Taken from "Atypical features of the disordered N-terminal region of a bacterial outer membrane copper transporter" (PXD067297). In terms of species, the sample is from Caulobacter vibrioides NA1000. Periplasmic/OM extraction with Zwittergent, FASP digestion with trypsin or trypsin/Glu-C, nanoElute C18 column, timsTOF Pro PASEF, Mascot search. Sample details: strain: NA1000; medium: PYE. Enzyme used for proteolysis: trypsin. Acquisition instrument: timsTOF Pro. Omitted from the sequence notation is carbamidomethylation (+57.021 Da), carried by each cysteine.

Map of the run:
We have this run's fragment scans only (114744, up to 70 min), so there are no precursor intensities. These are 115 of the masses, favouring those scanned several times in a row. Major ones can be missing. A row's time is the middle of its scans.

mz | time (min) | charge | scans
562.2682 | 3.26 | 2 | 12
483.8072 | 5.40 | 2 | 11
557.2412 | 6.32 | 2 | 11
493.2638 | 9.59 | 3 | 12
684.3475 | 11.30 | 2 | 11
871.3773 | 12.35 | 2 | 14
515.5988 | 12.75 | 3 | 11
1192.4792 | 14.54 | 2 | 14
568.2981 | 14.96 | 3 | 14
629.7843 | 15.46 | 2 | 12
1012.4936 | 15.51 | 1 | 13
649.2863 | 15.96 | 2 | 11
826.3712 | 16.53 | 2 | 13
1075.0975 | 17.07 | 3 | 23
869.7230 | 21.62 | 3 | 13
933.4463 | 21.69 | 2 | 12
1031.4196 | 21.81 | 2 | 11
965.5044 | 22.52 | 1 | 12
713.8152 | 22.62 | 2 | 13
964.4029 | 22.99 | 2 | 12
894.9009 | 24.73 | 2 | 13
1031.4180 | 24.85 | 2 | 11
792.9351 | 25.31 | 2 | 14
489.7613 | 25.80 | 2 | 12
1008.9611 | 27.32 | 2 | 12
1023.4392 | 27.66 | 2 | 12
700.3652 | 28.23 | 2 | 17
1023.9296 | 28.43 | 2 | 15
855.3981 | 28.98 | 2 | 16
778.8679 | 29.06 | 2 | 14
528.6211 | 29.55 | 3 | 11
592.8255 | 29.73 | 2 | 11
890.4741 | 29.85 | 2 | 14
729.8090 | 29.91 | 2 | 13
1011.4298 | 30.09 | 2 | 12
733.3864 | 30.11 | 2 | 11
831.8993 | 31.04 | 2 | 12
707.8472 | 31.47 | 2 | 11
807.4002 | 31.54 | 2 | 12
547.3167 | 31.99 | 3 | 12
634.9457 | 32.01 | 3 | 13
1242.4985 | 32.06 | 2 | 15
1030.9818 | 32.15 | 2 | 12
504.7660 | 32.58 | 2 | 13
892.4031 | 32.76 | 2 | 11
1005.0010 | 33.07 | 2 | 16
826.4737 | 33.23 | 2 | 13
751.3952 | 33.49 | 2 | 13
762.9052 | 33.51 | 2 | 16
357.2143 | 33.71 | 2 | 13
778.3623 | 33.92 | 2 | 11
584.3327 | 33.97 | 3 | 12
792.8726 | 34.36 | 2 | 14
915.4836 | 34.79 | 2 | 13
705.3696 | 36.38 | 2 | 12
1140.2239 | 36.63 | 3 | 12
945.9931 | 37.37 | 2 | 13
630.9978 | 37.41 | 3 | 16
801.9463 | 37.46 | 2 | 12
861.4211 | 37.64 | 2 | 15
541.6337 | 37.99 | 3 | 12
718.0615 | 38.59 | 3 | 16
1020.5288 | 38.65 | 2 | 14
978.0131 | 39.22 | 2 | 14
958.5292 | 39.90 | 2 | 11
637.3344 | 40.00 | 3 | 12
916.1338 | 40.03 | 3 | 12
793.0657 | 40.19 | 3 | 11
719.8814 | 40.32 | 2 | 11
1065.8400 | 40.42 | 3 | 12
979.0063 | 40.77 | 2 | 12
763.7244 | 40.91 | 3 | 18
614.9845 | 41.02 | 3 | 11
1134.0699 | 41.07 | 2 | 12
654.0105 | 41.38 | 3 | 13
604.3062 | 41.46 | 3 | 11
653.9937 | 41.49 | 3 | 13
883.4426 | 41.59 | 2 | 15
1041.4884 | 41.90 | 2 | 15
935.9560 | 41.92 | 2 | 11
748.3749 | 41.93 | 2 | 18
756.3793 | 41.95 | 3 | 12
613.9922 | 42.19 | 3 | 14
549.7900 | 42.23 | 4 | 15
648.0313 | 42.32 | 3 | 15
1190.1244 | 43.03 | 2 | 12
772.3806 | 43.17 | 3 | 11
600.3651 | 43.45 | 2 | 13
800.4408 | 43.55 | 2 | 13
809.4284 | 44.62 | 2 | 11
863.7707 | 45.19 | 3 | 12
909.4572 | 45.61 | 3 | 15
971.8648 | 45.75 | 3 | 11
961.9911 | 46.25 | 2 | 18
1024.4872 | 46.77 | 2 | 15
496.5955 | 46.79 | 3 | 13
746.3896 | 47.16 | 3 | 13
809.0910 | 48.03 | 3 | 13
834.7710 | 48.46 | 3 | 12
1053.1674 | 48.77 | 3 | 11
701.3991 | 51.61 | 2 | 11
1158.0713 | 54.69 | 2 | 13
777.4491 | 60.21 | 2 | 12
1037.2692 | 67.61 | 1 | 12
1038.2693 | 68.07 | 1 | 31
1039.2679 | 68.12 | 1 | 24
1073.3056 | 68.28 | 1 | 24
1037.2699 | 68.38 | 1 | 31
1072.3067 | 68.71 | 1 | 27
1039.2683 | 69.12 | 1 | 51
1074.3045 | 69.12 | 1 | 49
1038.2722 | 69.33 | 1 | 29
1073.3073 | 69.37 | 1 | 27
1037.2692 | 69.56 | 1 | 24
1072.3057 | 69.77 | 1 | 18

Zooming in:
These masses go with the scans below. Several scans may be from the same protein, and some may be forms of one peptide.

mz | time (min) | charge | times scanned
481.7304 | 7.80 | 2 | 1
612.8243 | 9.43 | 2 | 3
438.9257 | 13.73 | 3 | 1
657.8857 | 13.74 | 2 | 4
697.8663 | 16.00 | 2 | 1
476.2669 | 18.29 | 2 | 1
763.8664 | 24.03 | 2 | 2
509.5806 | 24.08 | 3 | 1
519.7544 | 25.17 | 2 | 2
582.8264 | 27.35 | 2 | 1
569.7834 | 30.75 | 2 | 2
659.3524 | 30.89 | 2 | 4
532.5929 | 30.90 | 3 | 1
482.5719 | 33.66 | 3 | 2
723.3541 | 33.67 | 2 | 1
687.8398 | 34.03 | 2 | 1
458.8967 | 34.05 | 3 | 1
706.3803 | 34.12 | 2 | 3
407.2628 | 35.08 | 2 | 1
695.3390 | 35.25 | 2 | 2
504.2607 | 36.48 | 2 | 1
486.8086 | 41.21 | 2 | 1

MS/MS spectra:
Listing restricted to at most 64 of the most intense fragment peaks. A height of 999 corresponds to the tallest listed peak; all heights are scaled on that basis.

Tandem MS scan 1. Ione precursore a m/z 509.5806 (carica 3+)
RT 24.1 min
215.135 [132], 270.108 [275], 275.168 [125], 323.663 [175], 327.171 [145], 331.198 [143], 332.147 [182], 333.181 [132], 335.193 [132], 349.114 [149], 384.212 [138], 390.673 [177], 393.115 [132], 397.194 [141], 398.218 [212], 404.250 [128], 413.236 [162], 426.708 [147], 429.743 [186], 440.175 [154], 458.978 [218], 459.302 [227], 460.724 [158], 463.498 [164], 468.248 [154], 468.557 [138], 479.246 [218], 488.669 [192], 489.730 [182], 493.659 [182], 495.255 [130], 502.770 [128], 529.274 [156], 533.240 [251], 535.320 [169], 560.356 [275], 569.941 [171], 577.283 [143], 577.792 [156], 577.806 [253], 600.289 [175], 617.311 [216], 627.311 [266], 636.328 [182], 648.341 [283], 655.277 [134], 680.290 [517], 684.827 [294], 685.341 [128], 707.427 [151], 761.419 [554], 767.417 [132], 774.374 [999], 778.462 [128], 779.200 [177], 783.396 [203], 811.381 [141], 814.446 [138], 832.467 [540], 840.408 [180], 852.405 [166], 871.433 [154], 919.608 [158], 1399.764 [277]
Potential peptides: {"SADTANMEFTVGKR": "probable"}
Source protein: Aspartokinase (CCNA_00886, A0A0H3C6R1)
Peak assignments: y12(2+) 684.83, y5 560.36, y11(2+) 627.31, y4 459.30, y6 707.43

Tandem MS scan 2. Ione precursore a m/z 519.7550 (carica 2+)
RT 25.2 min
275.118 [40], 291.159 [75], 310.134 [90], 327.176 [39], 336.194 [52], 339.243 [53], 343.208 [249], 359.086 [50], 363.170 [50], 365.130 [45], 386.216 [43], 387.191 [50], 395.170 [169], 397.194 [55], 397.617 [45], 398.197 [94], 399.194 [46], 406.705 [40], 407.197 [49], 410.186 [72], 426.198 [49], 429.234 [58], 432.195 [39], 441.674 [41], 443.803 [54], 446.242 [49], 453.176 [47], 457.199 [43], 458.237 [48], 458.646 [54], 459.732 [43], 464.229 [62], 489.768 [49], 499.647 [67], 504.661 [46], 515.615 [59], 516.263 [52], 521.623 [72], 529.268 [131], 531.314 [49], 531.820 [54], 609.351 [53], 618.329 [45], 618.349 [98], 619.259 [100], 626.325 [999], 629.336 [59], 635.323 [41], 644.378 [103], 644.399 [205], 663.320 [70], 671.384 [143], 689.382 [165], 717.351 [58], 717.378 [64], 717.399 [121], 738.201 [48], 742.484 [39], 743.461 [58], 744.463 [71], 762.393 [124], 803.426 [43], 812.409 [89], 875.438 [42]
Potential peptides: {"EPWPADPAR": "confident"}
Source protein: Phosphoesterase (CCNA_01190, A0A0H3C7I9)
Peak assignments: y6 626.33, y3 343.21, b3-H2O 395.17, y5 529.27, y7-NH3(2+) 398.20, y7 812.41, y4 458.24, y7(2+) 406.71

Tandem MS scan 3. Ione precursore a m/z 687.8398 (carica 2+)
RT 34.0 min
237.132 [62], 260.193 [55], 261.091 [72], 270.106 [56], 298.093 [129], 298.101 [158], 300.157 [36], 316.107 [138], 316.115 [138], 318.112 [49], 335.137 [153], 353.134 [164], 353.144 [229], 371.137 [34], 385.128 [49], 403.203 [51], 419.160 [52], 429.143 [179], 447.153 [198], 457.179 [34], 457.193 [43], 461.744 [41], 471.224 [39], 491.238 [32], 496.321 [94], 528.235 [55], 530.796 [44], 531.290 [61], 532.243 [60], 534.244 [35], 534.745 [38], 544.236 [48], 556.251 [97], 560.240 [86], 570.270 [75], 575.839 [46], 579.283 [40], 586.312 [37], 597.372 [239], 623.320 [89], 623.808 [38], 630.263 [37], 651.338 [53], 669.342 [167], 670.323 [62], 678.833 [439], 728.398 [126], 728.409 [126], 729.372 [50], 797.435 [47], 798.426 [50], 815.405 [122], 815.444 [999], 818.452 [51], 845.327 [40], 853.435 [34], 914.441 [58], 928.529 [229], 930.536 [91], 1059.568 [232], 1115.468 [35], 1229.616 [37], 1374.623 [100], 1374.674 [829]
Potential peptides: {"EGEMLSMTHVLK": "confident"}
Source protein: Phosphoesterase (CCNA_01190, A0A0H3C7I9)
Peak assignments: y7 815.44, precursor 1374.67, precursor-H2O(2+) 678.83, y5 597.37, y9 1059.57, y8 928.53, b4 447.15, b4-H2O 429.14, b3-H2O 298.10, b3 316.12, y6 728.41, y4 496.32, y11(2+) 623.32, b5 560.24, EM internal 261.09, HV internal 237.13, a5 532.24, y2 260.19, a4 419.16, y7-NH3 798.43, GEM internal 318.11, y7-H2O 797.44, b10 1115.47

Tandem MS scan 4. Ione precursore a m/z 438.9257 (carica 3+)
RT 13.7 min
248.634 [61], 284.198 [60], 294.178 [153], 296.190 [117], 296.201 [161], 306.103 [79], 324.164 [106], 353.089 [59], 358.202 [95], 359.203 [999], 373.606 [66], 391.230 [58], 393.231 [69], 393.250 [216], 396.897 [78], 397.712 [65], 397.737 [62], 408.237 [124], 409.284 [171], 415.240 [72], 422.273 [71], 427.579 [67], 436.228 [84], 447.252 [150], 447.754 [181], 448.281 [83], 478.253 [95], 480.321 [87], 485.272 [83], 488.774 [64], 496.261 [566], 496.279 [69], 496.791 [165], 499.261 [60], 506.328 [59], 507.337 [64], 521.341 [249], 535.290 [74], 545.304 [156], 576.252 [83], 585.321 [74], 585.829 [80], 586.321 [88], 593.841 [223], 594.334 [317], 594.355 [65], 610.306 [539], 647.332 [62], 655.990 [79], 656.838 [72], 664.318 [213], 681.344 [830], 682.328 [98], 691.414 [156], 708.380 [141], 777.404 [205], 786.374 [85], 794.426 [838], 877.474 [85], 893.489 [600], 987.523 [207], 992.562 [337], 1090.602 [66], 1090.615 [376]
Potential peptides: {"KPPVVIANHPSR": "confident"}
Source protein: Phosphoesterase (CCNA_01190, A0A0H3C7I9)
Peak assignments: y3 359.20, y7 794.43, y6 681.34, y8 893.49, y4 496.26, y5 610.31, y9 992.56, b5 521.34, y11(2+) 593.84, PPVV internal 393.25, y6-NH3 664.32, y7-NH3 777.40, y9(2+) 496.79, y10(2+) 545.30, PPV internal 294.18, y8(2+) 447.25, y4-H2O 478.25, IANH internal 436.23, y11-NH3(2+) 585.32, b4 422.27, y7(2+) 397.71, PVVIAN internal 594.36, y4(2+) 248.63, VIA internal 284.20

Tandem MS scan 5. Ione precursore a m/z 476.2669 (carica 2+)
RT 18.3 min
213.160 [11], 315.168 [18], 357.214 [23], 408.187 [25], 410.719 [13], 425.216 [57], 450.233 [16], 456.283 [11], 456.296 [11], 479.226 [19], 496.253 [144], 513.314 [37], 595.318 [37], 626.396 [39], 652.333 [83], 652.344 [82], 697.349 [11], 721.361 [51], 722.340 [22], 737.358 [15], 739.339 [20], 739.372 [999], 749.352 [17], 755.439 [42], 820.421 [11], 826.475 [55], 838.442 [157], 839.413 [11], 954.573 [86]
Potential peptides: {"IVSGVAYSR": "confident"}
Source protein: Aspartokinase (CCNA_00886, A0A0H3C6R1)
Peak assignments: y7 739.37, y8 838.44, y4 496.25, y6 652.34, y3 425.22, y7-H2O 721.36, y5 595.32, y3-NH3 408.19, b4 357.21, y4-NH3 479.23, SGVA internal 315.17, y8-H2O(2+) 410.72, b2 213.16, b5 456.28

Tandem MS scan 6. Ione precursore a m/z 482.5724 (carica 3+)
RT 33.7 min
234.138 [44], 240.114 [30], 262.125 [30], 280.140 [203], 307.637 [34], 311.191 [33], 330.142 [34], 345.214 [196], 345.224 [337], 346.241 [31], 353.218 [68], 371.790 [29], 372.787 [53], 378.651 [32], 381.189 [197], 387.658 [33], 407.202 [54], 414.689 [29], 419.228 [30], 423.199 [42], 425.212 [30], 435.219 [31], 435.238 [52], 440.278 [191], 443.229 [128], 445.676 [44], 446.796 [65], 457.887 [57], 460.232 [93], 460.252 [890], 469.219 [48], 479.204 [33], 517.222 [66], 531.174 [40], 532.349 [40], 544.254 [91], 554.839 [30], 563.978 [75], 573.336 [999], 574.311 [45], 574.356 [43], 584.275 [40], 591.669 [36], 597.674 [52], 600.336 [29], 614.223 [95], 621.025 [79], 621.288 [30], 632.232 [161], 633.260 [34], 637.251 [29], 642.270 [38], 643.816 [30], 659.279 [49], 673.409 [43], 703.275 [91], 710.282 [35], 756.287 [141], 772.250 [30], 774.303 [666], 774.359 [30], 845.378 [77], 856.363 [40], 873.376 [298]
Potential peptides: {"AAHTYDDVLDGLR": "confident"}
Source protein: Phosphoesterase (CCNA_01190, A0A0H3C7I9)
Peak assignments: y5 573.34, y4 460.25, b7 774.30, y3 345.22, b8 873.38, b3 280.14, b4 381.19, b7-H2O 756.29, y4-NH3 443.23, b5 544.25, a8 845.38, b6 659.28, b6(2+) 330.14, b7(2+) 387.66, b7-H2O(2+) 378.65

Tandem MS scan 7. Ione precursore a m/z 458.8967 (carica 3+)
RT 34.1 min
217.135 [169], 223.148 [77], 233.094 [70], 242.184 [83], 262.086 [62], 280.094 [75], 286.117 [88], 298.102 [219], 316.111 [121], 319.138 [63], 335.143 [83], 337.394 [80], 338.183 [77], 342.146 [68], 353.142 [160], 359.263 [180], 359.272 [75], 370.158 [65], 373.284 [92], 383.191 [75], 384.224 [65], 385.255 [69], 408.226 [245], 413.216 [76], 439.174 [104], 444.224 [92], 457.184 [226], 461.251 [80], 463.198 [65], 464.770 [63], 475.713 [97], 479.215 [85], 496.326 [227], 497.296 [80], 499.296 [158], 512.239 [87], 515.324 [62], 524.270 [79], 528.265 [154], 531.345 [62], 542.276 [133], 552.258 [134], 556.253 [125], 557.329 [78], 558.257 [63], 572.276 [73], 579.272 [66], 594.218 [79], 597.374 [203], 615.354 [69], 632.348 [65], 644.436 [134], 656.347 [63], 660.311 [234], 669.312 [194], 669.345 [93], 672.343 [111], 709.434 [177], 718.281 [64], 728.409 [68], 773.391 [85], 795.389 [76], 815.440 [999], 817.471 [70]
The same neutral mass as scan 3, at another charge and at about the same time. Recurring here: that scan's b3, y4, y5, y6 and y7.
Potential peptides: {"EGEMLSMTHVLK": "confident"}
Source protein: Phosphoesterase (CCNA_01190, A0A0H3C7I9)
Peak assignments: y7 815.44, y7(2+) 408.23, y4 496.33, SMTH internal 457.18, b3-H2O 298.10, y5 597.37, y3 359.26, b3 316.11, y2-H2O 242.18, THV internal 338.18, y6 728.41, y8(2+) 464.77, b10(2+) 558.26

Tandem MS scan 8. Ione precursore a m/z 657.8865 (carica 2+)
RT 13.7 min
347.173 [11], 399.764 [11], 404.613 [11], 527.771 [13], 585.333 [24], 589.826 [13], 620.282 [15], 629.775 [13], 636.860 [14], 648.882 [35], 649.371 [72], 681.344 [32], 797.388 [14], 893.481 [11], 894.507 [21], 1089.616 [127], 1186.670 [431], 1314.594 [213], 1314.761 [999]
Potential peptides: {"KPPVVIANHPSR": "probable"}
Source protein: Phosphoesterase (CCNA_01190, A0A0H3C7I9)
Peak assignments: precursor 1314.76, y11 1186.67, y10 1089.62, precursor-NH3(2+) 649.37, precursor-H2O(2+) 648.88, y6 681.34, y11-NH3(2+) 585.33, y8 893.48

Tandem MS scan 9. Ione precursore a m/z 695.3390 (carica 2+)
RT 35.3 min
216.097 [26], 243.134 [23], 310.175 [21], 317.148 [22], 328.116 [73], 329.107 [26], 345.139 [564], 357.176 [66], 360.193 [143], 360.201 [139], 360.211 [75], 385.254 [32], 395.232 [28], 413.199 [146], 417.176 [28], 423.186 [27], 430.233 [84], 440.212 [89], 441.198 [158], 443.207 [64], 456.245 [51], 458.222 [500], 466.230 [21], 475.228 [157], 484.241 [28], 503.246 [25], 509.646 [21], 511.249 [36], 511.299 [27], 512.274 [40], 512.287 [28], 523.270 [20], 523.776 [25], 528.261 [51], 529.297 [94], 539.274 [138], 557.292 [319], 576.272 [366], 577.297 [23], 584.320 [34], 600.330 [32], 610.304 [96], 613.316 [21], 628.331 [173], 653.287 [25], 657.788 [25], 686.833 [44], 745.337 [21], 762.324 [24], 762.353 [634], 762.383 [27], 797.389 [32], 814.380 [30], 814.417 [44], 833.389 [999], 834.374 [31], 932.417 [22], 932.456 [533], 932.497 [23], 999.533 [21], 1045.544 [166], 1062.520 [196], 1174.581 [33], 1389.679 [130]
Potential peptides: {"TNELVAWTDGAGR": "confident"}
Source protein: Aspartokinase (CCNA_00886, A0A0H3C6R1)
Peak assignments: y8 833.39, y7 762.35, b3 345.14, y9 932.46, b4 458.22, y6 576.27, b5 557.29, b6 628.33, y10 1045.54, b4-NH3 441.20, y5 475.23, y4 360.20, b5-H2O 539.27, precursor 1389.68, a5 529.30, b4-H2O 440.21, b3-NH3 328.12, NEL internal 357.18, NELV internal 456.25, b7 814.42, precursor-NH3(2+) 686.83, y11 1174.58, b7-NH3 797.39, a6 600.33, b2 216.10, y10(2+) M+1 523.78, EL internal 243.13, a3 317.15, y7-NH3 745.34, y10(2+) 523.27

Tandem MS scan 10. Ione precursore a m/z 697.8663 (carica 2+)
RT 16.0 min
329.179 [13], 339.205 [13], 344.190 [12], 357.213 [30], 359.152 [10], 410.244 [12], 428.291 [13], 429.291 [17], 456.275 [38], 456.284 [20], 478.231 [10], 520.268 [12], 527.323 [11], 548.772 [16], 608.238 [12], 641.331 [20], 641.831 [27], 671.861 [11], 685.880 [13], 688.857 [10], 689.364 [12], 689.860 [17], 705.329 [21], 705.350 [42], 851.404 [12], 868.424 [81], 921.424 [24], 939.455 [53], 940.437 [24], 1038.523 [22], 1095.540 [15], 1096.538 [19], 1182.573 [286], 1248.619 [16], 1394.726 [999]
Compared with scan 5, the neutral mass is about 443.20 Da heavier. The peaks in common include that scan's b4 and b5. Moved by the same mass: scan 5's y3 to 868.42 (y7 here), y4 to 939.46 (y8 here), y5 to 1038.52 (y9 here), y6 to 1095.54 (y10 here), y7 to 1182.57 (y11 here).
Potential peptides: {"IVSGVAYSRDEAK": "confident"}
Source protein: Aspartokinase (CCNA_00886, A0A0H3C6R1)
Peak assignments: precursor 1394.73, y11 1182.57, y7 868.42, y8 939.46, y6 705.35, b4 357.21, y12(2+) M+1 641.83, y8-H2O 921.42, y9 1038.52, b5 456.28, y12(2+) 641.33, y10 M+1 1096.54, precursor-NH3(2+) M+1 689.86, b12 1248.62, y10 1095.54, b4-H2O 339.21, y3-H2O 329.18, y7-NH3 851.40, precursor-NH3(2+) 689.36, b6 527.32, precursor-H2O(2+) 688.86

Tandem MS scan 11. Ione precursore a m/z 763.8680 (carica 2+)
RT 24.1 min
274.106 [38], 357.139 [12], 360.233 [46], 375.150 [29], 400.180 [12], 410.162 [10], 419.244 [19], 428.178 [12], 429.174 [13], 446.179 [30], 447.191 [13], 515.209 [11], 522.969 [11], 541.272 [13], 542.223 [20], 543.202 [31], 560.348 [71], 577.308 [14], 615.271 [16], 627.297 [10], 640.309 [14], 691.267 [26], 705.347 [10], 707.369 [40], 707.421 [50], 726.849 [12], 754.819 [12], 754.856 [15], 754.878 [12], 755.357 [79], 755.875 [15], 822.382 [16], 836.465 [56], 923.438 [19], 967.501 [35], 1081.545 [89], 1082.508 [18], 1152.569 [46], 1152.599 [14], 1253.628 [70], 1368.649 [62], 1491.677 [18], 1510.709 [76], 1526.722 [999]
Potential peptides: {"SADTANMEFTVGKR": "confident"}
Source protein: Aspartokinase (CCNA_00886, A0A0H3C6R1)
Peak assignments: precursor 1526.72, y9 1081.55, precursor-NH3(2+) 755.36, y5 560.35, y11 1253.63, y12 1368.65, y7 836.47, y6 707.42, y3 360.23, y10 1152.57, b3 274.11, y8 967.50, b6-NH3 543.20, b4 375.15, b7 691.27, b6-H2O 542.22, precursor-H2O(2+) 754.86, y9(2+) 541.27, b5-H2O 428.18, b4-H2O 357.14

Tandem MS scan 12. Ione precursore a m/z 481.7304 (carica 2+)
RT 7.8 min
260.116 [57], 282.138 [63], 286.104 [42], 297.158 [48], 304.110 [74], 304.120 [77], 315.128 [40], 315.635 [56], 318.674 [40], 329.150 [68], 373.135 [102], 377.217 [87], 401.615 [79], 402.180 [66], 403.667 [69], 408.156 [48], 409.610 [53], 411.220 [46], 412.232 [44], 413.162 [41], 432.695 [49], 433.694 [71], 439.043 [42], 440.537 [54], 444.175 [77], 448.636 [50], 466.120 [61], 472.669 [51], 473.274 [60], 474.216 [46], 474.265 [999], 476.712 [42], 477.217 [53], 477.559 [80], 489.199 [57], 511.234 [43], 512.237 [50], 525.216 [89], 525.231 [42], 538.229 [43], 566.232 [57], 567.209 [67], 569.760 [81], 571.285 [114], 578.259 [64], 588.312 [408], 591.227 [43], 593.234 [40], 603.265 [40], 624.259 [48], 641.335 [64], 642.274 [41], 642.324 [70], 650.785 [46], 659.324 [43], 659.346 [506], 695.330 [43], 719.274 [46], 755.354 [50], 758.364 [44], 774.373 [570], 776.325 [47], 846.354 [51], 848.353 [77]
Potential peptides: {"STDANPTTR": "confident"}
Source protein: Phosphoesterase (CCNA_01190, A0A0H3C7I9)
Peak assignments: y4 474.27, y7 774.37, y6 659.35, y5 588.31, y5-NH3 571.29, y3 377.22, b3 304.11, y6-NH3 642.32, y6-H2O 641.34, b5 489.20, b3-H2O 286.10

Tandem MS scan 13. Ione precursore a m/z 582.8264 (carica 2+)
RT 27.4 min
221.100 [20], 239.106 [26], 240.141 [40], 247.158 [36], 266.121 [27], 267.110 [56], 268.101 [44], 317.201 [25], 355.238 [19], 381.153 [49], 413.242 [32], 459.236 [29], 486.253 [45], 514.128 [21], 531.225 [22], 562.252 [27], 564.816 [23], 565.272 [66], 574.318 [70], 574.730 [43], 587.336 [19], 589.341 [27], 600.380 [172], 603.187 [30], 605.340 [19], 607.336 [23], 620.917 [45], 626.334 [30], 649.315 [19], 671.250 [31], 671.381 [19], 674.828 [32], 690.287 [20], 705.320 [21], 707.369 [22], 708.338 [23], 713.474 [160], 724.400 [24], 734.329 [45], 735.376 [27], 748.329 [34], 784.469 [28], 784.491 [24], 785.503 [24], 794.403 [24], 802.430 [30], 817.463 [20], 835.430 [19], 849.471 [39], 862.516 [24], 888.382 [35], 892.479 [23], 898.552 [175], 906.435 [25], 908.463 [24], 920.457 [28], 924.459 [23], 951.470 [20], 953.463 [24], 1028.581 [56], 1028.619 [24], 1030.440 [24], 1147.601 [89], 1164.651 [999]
Potential peptides: {"HENAIGLIAAR": "confident"}
Source protein: Type IV secretory pathway, VirB11 ATPase (CCNA_02505, A0A0H3C9Y5)
Peak assignments: precursor 1164.65, y9 898.55, y6 600.38, y7 713.47, precursor-NH3(2+) 574.32, b5 565.27, b2 267.11, b3 381.15, b7 735.38, y8 784.49

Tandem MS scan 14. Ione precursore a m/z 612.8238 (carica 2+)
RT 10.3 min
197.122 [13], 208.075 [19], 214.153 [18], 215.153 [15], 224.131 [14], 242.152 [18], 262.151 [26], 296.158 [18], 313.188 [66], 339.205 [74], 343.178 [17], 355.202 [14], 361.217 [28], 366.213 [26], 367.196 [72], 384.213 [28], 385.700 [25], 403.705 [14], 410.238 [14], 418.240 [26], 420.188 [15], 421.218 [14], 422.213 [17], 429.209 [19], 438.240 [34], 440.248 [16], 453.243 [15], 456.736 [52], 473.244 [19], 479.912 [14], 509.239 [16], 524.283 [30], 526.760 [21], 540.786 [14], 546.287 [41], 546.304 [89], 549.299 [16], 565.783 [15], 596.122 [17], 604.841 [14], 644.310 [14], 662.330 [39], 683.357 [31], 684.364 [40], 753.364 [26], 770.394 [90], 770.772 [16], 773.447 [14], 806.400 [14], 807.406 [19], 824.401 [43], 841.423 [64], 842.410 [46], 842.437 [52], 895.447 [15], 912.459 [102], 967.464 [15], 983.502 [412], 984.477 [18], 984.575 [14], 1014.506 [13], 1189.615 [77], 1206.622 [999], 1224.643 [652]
Potential peptides: {"QIAAASHQGVSR": "confident"}
Source protein: Type IV secretory pathway, VirB11 ATPase (CCNA_02505, A0A0H3C9Y5)
Peak assignments: precursor 1224.64, y10 983.50, y9 912.46, y7 770.39, y5 546.30, b4-NH3 367.20, b3 313.19, y8 841.42, y9(2+) 456.74, y8-NH3 824.40, b7-NH3 662.33, b5-NH3 438.24, y6 683.36, b6-H2O 524.28, y3 361.22, y7-NH3 753.36, b4-H2O 366.21, y4 418.24, y2 262.15, y7(2+) 385.70, b10-H2O(2+) 473.24, b8 807.41, b2 242.15, a2 214.15, b3-NH3 296.16, HQGV internal 422.21, y9-NH3 895.45, y8(2+) 421.22

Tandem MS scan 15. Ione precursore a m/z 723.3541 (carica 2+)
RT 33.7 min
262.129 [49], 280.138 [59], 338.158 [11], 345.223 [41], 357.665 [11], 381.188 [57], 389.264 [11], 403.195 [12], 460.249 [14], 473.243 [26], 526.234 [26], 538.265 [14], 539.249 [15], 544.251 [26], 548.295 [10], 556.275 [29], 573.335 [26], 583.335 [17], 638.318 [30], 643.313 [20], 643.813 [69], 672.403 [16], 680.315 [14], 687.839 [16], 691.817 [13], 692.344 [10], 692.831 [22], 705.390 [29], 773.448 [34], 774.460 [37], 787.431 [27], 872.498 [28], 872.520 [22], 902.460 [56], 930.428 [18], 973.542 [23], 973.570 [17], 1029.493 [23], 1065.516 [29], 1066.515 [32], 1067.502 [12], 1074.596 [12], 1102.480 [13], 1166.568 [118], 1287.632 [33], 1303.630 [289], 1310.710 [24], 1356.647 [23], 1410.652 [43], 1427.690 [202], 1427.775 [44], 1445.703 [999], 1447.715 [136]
The same neutral mass as scan 6, in a different charge state and at about the same time. Shared peaks include scan 6's b3, b4, b5, y3, y4 and y5.
Potential peptides: {"AAHTYDDVLDGLR": "confident"}
Source protein: Phosphoesterase (CCNA_01190, A0A0H3C7I9)
Peak assignments: precursor 1445.70, y11 1303.63, y10 1166.57, y11-NH3(2+) 643.81, b3 280.14, b4 381.19, y8 902.46, b3-H2O 262.13, y3 345.22, y9 M+1 1066.52, y9 1065.52, y7 787.43, b5 544.25, b5-H2O 526.23, y5 573.34, y12-H2O 1356.65, y11-H2O(2+) 643.31, y12(2+) 687.84, y6 672.40, y4 460.25

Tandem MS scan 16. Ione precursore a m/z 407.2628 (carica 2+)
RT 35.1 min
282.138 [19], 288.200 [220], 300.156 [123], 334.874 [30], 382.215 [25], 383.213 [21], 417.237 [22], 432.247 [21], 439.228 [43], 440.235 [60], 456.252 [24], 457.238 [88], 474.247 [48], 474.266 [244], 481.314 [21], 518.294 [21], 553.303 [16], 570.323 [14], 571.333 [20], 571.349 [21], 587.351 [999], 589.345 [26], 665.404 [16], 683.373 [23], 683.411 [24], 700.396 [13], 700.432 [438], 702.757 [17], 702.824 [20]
Potential peptides: {"ILLGELR": "confident"}
Source protein: Type IV secretory pathway, VirB11 ATPase (CCNA_02505, A0A0H3C9Y5)
Peak assignments: y5 587.35, y6 700.43, y4 474.27, y2 288.20, LGE internal 300.16, y4-NH3 457.24, y6-NH3 683.41, y4-H2O 456.25, y5-NH3 570.32

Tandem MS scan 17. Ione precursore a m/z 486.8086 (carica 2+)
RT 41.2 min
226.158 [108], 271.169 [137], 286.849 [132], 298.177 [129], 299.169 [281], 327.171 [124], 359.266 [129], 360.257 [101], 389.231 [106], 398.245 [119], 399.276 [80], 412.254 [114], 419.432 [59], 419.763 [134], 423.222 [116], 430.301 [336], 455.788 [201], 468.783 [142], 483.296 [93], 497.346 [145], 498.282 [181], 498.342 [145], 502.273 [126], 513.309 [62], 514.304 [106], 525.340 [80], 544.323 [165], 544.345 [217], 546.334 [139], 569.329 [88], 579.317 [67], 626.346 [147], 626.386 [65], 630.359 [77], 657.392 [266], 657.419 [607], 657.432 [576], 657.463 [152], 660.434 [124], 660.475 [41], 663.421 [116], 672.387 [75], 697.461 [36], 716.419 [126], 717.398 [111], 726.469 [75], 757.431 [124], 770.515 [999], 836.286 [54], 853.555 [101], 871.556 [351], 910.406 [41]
Potential peptides: {"TTLLNALVK": "confident"}
Source protein: Type IV secretory pathway, VirB11 ATPase (CCNA_02505, A0A0H3C9Y5)
Peak assignments: y7 770.52, y6 657.43, y8 871.56, y4 430.30, LNA internal 299.17, y5 544.35, b3-H2O 298.18, y3 359.27, LLNA internal 412.25, y8-H2O 853.56

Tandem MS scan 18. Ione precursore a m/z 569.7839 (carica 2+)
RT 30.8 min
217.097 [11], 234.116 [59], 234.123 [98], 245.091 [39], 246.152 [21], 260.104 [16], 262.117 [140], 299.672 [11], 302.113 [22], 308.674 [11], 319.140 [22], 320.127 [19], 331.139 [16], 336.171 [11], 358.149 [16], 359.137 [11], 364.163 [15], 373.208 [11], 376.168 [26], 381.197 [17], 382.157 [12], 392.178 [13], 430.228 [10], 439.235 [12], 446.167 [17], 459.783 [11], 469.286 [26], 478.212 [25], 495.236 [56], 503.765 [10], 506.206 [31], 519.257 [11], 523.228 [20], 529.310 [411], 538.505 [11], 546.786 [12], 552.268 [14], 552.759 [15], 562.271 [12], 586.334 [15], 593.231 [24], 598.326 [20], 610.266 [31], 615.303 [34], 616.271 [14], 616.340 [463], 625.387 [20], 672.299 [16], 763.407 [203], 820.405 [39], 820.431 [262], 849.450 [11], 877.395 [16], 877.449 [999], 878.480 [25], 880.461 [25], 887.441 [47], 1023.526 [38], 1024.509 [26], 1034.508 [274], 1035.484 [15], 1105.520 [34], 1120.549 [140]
Potential peptides: {"NFGGFSPSVAR": "confident"}
Source protein: Phosphoesterase (CCNA_01190, A0A0H3C7I9)
Peak assignments: y9 877.45, y6 616.34, y5 529.31, y8 820.43, y7 763.41, b2 262.12, a2 234.12, a5 495.24, b2-NH3 245.09, b6 610.27, b5-NH3 506.21, y10 1024.51, b6-NH3 593.23, b3 319.14, b3-NH3 302.11, y2 246.15, y6-H2O 598.33, b5 523.23, b4-H2O 358.15, y9(2+) 439.24, y7-H2O(2+) 373.21, y6(2+) 308.67, b4-NH3 359.14, y6-H2O(2+) 299.67, y10-H2O(2+) 503.77, y9-H2O(2+) 430.23

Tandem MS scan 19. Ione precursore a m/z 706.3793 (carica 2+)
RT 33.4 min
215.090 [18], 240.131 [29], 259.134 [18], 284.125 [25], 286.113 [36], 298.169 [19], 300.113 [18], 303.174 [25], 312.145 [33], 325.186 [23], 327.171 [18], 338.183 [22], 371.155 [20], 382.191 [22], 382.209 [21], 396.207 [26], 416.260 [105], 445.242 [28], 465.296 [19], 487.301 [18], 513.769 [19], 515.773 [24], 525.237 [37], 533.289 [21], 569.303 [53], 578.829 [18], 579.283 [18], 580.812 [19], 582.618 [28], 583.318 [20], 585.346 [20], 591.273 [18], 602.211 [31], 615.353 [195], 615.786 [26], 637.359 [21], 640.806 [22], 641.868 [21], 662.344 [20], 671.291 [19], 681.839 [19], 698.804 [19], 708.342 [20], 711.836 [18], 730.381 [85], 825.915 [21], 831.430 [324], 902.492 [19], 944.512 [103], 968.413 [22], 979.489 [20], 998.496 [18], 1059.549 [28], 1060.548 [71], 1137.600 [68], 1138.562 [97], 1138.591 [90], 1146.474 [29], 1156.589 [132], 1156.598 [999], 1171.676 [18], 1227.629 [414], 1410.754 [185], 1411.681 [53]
Potential peptides: {"LAAPDLTDQALQR": "confident"}
Source protein: Type IV secretory pathway, VirB11 ATPase (CCNA_02505, A0A0H3C9Y5)
Peak assignments: y10 1156.60, y11 1227.63, y7 831.43, y5 615.35, y3 416.26, y8 944.51, y10-H2O 1138.59, y6 730.38, y9 1059.55, APD internal 284.13, y2 303.17, y4 487.30

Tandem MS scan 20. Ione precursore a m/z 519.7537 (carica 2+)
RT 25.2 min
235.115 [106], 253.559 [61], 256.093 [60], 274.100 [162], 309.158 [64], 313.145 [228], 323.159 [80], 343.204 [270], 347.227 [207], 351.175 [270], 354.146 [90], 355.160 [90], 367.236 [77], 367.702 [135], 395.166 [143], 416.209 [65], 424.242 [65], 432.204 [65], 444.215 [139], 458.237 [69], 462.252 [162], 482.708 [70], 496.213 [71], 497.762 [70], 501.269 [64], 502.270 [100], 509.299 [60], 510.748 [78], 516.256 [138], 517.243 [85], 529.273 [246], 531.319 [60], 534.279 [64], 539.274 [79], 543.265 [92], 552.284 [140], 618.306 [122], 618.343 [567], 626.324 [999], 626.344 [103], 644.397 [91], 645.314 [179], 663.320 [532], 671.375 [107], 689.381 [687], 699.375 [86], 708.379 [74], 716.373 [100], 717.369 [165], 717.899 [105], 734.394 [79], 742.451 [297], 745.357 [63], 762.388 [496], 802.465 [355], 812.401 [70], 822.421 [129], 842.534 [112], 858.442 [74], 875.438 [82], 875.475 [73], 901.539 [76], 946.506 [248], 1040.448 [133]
Same precursor as scan 2 and at about the same time. Recurring here: that scan's y3, y4, y5, y6 and y7.
Potential peptides: {"EPWPADPAR": "confident"}
Source protein: Phosphoesterase (CCNA_01190, A0A0H3C7I9)
Peak assignments: y6 626.32, y3 343.20, y5 529.27, b3-H2O 395.17, precursor-H2O(2+) 510.75, y7 812.40, y4 458.24

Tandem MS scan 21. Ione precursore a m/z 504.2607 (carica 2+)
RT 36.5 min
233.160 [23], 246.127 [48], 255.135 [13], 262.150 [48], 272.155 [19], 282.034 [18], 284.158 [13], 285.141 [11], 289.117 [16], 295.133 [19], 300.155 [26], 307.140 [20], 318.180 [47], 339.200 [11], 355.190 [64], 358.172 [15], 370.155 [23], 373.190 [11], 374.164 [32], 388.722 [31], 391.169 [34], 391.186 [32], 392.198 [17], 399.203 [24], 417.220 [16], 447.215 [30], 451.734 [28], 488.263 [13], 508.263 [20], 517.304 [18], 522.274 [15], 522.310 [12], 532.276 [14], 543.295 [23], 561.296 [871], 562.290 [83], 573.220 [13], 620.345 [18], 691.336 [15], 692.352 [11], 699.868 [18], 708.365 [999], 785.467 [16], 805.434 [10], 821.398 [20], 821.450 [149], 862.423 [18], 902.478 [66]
Potential peptides: {"DALFGIESR": "confident"}
Source protein: Phosphoesterase (CCNA_01190, A0A0H3C7I9)
Peak assignments: y6 708.37, y5 561.30, y7 821.45, y2 262.15, LFG internal 318.18, y3-NH3 374.16, b3 300.16, y6-NH3 691.34

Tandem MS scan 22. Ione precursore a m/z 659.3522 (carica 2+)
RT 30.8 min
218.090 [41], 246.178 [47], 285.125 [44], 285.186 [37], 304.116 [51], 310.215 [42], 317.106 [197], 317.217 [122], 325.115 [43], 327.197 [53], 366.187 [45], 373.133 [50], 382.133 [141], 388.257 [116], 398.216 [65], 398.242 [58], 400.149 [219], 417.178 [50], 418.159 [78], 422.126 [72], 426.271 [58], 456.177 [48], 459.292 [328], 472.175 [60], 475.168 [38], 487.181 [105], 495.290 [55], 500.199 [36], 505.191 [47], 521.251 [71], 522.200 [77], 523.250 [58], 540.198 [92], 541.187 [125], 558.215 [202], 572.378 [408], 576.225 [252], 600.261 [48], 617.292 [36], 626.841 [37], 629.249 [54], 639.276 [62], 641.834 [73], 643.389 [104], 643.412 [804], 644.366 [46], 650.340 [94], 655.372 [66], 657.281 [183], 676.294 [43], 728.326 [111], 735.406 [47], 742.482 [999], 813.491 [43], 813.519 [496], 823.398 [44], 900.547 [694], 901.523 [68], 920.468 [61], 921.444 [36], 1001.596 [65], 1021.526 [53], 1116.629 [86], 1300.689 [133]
Potential peptides: {"GGSDTSAVAIAAAVK": "confident"}
Source protein: Aspartokinase (CCNA_00886, A0A0H3C6R1)
Peak assignments: y8 742.48, y7 643.41, y10 900.55, y9 813.52, y6 572.38, y5 459.29, b7 576.23, b5-H2O 400.15, b7-H2O 558.22, b4 317.11, b8-H2O 657.28, y3 317.22, y4 388.26, b9-H2O 728.33, b6-H2O 487.18, precursor-H2O(2+) 650.34, y12 1116.63, b5 418.16, y11 1001.60, y2 246.18, b6 505.19

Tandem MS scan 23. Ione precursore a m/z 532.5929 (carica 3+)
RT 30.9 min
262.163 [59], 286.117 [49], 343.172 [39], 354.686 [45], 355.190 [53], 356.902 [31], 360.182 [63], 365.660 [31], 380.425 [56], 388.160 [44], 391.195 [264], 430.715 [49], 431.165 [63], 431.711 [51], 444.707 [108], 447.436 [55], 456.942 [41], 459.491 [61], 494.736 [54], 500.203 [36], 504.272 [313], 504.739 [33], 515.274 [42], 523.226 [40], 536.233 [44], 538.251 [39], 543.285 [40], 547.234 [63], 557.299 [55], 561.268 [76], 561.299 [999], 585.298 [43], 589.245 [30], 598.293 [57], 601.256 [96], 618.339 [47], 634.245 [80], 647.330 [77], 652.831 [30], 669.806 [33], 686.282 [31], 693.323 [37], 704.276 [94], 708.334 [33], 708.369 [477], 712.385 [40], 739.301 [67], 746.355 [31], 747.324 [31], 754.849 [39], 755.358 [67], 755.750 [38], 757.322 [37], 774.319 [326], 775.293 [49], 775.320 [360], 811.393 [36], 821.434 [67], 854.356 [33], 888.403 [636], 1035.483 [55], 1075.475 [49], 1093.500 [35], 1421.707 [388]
Against scan 21, the neutral mass is about 588.25 Da heavier. Shared peaks include that scan's y5 and y6. Moved by the same mass: that scan's b3 to 888.40 (b8 here).
Potential peptides: {"SSEERDALFGIESR": "confident"}
Source protein: Phosphoesterase (CCNA_01190, A0A0H3C7I9)
Peak assignments: y5 561.30, b8 888.40, y6 708.37, y12 1421.71, b7 775.32, y4 504.27, y3 391.20, b8(2+) 444.71, b6 704.28, b9 1035.48, b10-NH3 1075.48, y6(2+) 354.69, b7(2+) 388.16, y5-H2O 543.29, RDA internal 343.17, b7-H2O 757.32, y13-NH3(2+) 746.36, b6-H2O 686.28, a7 747.32

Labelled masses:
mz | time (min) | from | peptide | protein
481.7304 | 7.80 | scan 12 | STDANPTTR | Phosphoesterase (A0A0H3C7I9)
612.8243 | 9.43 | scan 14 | QIAAASHQGVSR | Type IV secretory pathway, VirB11 ATPase (A0A0H3C9Y5)
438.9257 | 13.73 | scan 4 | KPPVVIANHPSR | Phosphoesterase (A0A0H3C7I9)
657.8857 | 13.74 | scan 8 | KPPVVIANHPSR | Phosphoesterase (A0A0H3C7I9)
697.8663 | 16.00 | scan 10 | IVSGVAYSRDEAK | Aspartokinase (A0A0H3C6R1)
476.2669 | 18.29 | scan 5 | IVSGVAYSR | Aspartokinase (A0A0H3C6R1)
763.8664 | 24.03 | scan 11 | SADTANMEFTVGKR | Aspartokinase (A0A0H3C6R1)
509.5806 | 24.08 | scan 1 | SADTANMEFTVGKR | Aspartokinase (A0A0H3C6R1)
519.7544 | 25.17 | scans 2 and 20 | EPWPADPAR | Phosphoesterase (A0A0H3C7I9)
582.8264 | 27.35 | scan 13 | HENAIGLIAAR | Type IV secretory pathway, VirB11 ATPase (A0A0H3C9Y5)
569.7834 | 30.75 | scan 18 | NFGGFSPSVAR | Phosphoesterase (A0A0H3C7I9)
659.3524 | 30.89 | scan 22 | GGSDTSAVAIAAAVK | Aspartokinase (A0A0H3C6R1)
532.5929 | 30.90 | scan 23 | SSEERDALFGIESR | Phosphoesterase (A0A0H3C7I9)
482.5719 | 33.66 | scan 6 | AAHTYDDVLDGLR | Phosphoesterase (A0A0H3C7I9)
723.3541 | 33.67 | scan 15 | AAHTYDDVLDGLR | Phosphoesterase (A0A0H3C7I9)
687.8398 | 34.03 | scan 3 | EGEMLSMTHVLK | Phosphoesterase (A0A0H3C7I9)
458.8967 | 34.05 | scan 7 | EGEMLSMTHVLK | Phosphoesterase (A0A0H3C7I9)
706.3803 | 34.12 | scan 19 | LAAPDLTDQALQR | Type IV secretory pathway, VirB11 ATPase (A0A0H3C9Y5)
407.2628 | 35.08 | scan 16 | ILLGELR | Type IV secretory pathway, VirB11 ATPase (A0A0H3C9Y5)
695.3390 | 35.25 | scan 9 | TNELVAWTDGAGR | Aspartokinase (A0A0H3C6R1)
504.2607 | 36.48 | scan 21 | DALFGIESR | Phosphoesterase (A0A0H3C7I9)
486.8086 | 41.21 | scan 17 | TTLLNALVK | Type IV secretory pathway, VirB11 ATPase (A0A0H3C9Y5)

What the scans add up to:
- Scans 1, 5, 9, 10, 11 and 22: 5 peptides of Aspartokinase (CCNA_00886, A0A0H3C6R1). These scans cover residues 47-59, 156-170, 260-272 and 309-322 of its 415 residues.
- Scans 2, 3, 4, 6, 7, 8, 12, 15, 18, 20, 21 and 23: 8 peptides of Phosphoesterase (CCNA_01190, A0A0H3C7I9). These scans cover residues 166-179, 184-192, 210-221, 338-350, 403-413, 429-437 and 450-461 of its 509 residues.
- Scans 13, 14, 16, 17 and 19: 5 peptides of Type IV secretory pathway, VirB11 ATPase (CCNA_02505, A0A0H3C9Y5). These scans cover residues 46-58, 62-73, 172-180, 201-211 and 236-242 of its 322 residues.